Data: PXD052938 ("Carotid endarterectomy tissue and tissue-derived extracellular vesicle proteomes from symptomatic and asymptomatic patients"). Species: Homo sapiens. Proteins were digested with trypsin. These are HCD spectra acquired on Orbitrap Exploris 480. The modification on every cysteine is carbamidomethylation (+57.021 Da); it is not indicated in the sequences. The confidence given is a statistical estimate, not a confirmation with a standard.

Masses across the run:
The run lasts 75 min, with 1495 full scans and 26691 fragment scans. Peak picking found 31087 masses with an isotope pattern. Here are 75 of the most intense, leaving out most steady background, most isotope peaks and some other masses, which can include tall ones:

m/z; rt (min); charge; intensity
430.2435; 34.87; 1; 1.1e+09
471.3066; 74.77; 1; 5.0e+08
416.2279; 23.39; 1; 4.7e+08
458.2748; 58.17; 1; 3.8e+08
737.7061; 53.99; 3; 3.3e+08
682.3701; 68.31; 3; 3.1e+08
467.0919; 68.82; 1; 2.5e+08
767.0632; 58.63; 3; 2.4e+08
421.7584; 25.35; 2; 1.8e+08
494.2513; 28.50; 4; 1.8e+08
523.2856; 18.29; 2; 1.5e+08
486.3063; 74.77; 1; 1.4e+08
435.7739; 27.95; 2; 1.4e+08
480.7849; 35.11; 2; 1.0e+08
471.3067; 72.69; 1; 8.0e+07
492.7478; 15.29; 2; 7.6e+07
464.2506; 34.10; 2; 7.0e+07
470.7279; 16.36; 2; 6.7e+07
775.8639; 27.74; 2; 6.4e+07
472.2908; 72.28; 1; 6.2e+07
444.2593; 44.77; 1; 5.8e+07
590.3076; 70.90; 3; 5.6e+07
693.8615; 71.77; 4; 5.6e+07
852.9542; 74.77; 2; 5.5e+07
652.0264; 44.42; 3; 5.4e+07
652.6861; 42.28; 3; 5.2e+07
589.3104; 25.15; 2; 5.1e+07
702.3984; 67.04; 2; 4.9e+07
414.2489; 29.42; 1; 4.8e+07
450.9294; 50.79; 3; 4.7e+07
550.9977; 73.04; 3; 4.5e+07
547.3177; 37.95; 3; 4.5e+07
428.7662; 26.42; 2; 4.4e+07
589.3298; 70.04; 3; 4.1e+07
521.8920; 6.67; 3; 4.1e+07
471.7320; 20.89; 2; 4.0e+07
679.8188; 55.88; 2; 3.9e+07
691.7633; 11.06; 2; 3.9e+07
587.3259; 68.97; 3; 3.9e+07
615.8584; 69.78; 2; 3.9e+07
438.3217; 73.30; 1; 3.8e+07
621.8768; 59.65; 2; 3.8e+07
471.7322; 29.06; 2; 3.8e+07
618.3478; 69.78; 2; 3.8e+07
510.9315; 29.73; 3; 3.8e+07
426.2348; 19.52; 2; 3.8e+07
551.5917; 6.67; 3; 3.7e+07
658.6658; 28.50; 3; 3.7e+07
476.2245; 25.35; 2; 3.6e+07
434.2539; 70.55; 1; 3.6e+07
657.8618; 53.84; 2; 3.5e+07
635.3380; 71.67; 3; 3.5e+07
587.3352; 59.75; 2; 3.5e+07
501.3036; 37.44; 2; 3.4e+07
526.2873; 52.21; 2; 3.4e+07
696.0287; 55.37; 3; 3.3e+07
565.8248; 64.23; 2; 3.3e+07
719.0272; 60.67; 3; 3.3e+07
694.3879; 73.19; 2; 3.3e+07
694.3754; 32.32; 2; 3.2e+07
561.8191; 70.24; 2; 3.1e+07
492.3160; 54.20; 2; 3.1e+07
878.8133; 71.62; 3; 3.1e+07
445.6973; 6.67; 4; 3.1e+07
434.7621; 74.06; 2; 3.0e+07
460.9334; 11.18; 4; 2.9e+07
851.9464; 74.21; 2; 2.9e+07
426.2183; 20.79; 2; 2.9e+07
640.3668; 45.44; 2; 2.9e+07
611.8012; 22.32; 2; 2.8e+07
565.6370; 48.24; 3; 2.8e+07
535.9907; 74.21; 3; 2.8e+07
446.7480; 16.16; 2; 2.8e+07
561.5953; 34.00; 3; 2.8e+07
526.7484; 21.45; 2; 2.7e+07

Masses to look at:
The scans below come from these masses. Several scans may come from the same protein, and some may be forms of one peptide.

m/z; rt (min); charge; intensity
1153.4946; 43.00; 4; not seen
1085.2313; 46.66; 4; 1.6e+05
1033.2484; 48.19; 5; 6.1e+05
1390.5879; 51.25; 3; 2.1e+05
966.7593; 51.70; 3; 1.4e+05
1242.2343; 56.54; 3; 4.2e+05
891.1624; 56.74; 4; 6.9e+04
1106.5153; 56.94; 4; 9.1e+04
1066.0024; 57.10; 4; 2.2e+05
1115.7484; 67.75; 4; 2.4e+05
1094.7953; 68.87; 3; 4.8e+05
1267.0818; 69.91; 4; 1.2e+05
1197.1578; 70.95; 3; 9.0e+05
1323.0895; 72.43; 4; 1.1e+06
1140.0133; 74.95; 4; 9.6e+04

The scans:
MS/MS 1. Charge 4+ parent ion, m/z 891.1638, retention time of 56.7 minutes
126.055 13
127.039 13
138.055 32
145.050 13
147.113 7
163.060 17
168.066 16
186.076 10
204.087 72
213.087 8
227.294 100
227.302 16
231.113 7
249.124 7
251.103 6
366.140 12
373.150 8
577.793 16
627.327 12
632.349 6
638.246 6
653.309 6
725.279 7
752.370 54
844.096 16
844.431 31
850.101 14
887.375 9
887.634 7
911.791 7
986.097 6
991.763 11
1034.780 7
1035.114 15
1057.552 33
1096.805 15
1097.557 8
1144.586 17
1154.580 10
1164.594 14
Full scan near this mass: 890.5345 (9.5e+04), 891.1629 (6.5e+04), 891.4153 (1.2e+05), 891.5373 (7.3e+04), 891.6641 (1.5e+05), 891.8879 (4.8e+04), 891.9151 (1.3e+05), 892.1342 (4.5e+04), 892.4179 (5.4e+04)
Matches: unidentified

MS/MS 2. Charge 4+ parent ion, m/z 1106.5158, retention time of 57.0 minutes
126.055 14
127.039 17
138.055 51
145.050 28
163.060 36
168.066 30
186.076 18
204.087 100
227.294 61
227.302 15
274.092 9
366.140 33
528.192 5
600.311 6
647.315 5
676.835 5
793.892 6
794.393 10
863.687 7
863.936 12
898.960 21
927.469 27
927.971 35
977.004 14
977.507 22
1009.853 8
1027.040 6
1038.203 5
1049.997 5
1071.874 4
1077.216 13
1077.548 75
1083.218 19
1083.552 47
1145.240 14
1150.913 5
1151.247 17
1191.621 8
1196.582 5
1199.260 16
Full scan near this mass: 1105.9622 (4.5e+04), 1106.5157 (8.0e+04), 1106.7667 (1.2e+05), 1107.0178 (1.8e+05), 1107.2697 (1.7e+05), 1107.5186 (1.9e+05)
Matches: none found

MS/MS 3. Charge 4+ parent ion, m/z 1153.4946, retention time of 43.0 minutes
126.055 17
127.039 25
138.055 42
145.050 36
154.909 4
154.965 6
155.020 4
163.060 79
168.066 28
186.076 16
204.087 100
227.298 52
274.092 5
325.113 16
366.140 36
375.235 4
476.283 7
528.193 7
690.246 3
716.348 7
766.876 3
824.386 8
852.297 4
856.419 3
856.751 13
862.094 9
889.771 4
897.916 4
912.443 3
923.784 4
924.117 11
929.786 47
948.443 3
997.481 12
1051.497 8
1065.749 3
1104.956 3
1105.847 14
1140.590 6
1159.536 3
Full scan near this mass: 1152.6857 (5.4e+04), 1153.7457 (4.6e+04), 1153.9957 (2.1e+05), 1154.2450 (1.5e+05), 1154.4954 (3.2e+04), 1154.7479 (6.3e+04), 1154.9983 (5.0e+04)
Matches:
- SLDRHLYTTTGGETDFTN[+2026.6870]VTSLR - 90%
Annotation:
HexNAc fragment oxonium	138.06
HexNAc-2H2O oxonium	168.07
HexNAc-H2O oxonium	186.08
HexNAc oxonium	204.09
HexHexNAc oxonium	366.14
y3	375.24
y4	476.28
Hex2HexNAc oxonium	528.19
b13^2	716.35
b14^2	766.88
b15^2	824.39
Y0^3	862.09
b16^2	897.92
Y1^3	929.79
b17^2	948.44
Y2^3	997.48
Y3^3	1051.50
Y5^3	1159.54

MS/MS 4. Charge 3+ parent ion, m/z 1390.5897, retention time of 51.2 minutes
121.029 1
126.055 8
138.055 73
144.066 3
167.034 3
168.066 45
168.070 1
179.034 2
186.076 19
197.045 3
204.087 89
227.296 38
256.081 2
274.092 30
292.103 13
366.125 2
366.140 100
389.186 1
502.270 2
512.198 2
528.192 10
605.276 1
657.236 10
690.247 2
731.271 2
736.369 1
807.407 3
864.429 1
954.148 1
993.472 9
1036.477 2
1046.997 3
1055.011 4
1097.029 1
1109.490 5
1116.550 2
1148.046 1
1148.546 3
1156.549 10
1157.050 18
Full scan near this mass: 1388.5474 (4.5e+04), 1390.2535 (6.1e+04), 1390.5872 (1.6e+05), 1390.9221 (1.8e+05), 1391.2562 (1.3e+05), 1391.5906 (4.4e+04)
Matches: no reliable match

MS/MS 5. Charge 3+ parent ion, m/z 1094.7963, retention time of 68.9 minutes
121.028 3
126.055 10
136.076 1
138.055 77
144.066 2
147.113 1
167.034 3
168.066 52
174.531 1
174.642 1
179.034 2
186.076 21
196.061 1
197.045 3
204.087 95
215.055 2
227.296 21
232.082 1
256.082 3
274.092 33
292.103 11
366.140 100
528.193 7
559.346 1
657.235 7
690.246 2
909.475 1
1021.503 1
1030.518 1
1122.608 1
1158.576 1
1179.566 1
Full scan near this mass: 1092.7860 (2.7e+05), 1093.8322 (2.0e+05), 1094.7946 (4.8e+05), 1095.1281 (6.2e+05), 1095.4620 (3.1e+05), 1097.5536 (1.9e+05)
Matches: unknown

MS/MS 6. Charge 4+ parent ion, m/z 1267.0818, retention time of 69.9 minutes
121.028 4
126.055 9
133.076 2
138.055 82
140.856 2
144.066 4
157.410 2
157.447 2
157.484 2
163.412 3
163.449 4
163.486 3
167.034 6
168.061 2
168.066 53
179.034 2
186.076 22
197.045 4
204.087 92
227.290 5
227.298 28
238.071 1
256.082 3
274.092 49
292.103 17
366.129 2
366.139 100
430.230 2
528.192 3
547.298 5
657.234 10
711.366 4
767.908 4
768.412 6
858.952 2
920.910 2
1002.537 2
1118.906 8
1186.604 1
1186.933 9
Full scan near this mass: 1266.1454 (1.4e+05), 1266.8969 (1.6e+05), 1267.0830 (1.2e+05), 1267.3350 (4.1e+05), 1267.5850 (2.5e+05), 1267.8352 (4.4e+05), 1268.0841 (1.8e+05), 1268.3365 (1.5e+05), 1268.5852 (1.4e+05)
Matches: no reliable match

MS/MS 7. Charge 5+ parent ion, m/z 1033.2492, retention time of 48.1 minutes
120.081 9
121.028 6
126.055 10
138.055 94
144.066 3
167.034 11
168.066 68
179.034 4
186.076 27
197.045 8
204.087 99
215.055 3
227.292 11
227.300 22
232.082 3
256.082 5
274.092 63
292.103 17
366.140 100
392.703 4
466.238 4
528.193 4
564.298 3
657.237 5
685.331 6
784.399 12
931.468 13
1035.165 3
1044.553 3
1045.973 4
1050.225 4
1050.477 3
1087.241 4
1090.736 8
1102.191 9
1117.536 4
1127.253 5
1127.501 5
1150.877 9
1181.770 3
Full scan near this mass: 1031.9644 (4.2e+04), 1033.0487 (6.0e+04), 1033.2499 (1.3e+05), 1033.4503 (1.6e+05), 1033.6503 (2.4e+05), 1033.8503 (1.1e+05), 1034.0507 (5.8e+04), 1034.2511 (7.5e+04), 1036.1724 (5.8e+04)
Matches: unassigned

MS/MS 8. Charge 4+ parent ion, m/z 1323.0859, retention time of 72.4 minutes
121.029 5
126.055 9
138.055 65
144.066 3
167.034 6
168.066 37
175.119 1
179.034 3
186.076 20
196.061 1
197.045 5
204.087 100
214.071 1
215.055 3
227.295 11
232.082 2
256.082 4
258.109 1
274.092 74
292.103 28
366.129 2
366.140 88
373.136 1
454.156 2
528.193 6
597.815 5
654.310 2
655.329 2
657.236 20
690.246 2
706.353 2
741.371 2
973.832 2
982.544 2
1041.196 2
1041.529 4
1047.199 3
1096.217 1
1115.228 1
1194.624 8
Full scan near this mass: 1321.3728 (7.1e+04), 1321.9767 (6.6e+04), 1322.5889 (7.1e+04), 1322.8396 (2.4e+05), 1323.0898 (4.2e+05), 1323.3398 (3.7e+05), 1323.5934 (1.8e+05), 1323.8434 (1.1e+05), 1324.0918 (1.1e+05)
Matches: not identified

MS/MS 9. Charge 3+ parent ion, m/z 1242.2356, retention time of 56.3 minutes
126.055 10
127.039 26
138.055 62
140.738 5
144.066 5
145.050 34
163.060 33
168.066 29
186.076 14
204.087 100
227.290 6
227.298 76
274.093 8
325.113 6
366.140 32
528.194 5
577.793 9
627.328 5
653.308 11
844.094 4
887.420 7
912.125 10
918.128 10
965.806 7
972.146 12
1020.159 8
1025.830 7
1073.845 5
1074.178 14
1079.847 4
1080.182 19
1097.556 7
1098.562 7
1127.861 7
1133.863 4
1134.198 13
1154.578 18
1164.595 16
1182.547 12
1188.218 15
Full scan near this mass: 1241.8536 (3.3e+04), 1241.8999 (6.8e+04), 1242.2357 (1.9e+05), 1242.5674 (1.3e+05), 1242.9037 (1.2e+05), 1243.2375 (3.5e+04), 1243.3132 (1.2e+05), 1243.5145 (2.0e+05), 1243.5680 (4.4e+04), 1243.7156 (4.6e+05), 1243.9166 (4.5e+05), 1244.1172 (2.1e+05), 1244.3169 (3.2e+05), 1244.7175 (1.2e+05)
Matches:
- QPQPN[+1378.4757]VSELVVGPLPHPSYMR as its M+1 isotope - 90%
Annotation:
HexNAc fragment oxonium	138.06
HexNAc fragment oxonium	144.07
HexNAc-2H2O oxonium	168.07
HexNAc-H2O oxonium	186.08
HexNAc oxonium	204.09
HexHexNAc oxonium	366.14
Hex2HexNAc oxonium	528.19
y10^2	577.79
y11^2	627.33
y5	653.31
y7	887.42
Y4^3	1025.83
Y5^3	1079.85
Y5^3+i	1080.18
y9	1097.56
y9+i	1098.56
y10	1154.58

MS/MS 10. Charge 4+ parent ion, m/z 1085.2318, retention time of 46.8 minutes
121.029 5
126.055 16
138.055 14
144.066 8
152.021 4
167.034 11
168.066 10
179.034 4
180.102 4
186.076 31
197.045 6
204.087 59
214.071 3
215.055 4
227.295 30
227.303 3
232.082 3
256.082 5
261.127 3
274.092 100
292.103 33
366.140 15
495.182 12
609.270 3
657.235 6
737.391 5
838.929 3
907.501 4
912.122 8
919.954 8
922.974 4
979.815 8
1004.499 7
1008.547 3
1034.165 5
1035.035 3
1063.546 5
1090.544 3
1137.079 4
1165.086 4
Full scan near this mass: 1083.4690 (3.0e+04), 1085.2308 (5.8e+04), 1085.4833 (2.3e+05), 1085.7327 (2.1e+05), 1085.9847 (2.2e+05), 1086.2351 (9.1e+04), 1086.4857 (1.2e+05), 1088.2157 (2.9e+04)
Matches: no confident match

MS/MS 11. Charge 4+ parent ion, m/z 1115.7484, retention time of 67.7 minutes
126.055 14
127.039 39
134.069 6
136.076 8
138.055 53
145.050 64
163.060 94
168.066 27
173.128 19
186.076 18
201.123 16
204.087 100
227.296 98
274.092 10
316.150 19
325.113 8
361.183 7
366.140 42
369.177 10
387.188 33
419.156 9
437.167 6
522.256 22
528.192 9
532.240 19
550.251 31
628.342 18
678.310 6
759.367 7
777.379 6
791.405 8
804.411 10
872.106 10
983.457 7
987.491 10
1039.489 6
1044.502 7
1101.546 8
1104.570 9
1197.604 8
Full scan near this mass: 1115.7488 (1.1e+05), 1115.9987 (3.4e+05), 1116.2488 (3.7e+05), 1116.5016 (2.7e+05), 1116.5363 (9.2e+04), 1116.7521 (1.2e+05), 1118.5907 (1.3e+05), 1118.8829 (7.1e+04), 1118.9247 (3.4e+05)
Matches: no reliable match

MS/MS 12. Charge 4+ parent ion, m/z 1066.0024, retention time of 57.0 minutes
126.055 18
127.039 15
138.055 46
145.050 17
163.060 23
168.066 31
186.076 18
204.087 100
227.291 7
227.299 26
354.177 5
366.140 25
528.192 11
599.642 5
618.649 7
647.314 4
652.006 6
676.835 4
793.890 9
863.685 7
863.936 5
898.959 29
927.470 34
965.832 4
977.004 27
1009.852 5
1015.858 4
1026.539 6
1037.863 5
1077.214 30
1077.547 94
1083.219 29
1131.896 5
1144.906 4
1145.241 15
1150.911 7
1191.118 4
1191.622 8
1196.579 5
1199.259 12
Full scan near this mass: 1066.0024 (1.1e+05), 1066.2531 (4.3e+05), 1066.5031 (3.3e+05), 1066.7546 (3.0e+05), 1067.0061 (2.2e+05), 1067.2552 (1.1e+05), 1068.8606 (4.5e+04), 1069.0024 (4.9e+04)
Matches:
- QPQPNVSELVVGPLPHPSYMRDVTVER, glycosylated (about 1216 Da of glycan, composition uncertain) - 90%
Annotation:
HexNAc fragment oxonium	138.06
HexNAc-2H2O oxonium	168.07
HexNAc-H2O oxonium	186.08
HexNAc oxonium	204.09
b3	354.18
HexHexNAc oxonium	366.14
Hex2HexNAc oxonium	528.19
y15^3	599.64
y16^3	618.65
b6-NH3	647.31
y11^2	676.84
y13^2	793.89
y15^2	898.96
y16^2	927.47
y17^2	977.00
y18^2	1026.54
b20-NH3^2	1077.55
Y1^3	1083.22
Y2^3	1150.91
y21^2	1191.12
y21^2+i	1191.62

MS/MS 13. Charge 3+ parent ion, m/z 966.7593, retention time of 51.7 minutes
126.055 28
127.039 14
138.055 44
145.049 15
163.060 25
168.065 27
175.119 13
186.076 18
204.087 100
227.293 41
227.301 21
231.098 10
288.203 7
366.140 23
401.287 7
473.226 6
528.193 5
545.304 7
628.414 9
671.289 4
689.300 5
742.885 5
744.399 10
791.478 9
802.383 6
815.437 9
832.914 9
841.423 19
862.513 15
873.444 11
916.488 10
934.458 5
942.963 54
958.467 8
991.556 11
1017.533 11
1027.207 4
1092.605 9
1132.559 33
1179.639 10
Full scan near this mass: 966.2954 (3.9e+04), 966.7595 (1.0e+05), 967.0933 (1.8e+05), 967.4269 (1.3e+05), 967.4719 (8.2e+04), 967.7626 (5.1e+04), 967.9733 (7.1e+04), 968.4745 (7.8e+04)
Matches:
- TAN[+1216.4229]DTSTEAYNLLLR - 90%
Annotation:
HexNAc fragment oxonium	138.06
HexNAc-2H2O oxonium	168.07
y1	175.12
HexNAc-H2O oxonium	186.08
HexNAc oxonium	204.09
int(TE)	231.10
y2	288.20
HexHexNAc oxonium	366.14
y3	401.29
Hex2HexNAc oxonium	528.19
y5	628.41
y6	791.48
Y0^2	841.42
y7	862.51
Y1^2	942.96
y8	991.56
y9	1092.61
y10	1179.64

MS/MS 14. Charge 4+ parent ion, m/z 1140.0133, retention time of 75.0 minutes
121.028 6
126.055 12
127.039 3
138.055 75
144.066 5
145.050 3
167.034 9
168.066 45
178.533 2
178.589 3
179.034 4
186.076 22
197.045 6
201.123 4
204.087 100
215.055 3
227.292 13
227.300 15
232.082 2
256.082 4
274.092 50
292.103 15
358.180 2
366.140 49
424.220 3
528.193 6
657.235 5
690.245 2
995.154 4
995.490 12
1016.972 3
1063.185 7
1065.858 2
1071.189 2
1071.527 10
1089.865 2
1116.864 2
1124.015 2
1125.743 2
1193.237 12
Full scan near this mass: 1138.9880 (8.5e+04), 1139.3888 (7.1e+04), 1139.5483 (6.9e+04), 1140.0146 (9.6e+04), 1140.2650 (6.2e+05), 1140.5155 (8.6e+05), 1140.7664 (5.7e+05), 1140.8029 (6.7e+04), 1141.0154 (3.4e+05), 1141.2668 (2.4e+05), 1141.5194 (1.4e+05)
Matches: unidentified

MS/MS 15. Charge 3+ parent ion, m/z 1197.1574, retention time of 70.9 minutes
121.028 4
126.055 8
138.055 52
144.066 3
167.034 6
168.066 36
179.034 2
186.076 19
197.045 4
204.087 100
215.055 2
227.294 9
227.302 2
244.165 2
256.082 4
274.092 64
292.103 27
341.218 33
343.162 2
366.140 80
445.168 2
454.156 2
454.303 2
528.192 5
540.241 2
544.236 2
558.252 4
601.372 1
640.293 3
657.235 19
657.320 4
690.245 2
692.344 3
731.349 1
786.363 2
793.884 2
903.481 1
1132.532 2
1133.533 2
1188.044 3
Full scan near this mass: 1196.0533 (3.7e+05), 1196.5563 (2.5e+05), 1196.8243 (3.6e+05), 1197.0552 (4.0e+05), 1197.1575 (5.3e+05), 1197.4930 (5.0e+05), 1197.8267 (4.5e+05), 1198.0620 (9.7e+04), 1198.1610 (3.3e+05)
Matches: not identified

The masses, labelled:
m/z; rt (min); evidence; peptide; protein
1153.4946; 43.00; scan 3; SLDRHLYTTTGGETDFTN[+2026.6870]VTSLR; SORT1
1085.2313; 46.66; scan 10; not assigned; -
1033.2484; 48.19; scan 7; not assigned; -
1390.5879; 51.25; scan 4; not assigned; -
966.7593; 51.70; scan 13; TAN[+1216.4229]DTSTEAYNLLLR; LAMC1
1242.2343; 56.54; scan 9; QPQPN[+1378.4757]VSELVVGPLPHPSYMR as its M+1 isotope; AOC3 (or a close relative)
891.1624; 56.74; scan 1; not assigned; -
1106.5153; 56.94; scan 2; not assigned; -
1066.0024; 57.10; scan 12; QPQPNVSELVVGPLPHPSYMRDVTVER with an N-glycan of about 1216 Da, composition not settled; AOC3 (or a close relative)
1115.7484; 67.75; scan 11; not assigned; -
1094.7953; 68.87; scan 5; not assigned; -
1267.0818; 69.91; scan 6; not assigned; -
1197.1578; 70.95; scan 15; not assigned; -
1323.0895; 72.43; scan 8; not assigned; -
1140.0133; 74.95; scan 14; not assigned; -

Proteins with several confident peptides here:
- Scans 9 and 12: 2 peptides of Amine oxidase [copper-containing] 3 (AOC3, Q16853). These scans cover residues 133-159 of its 763 residues. Each could also come from a close relative.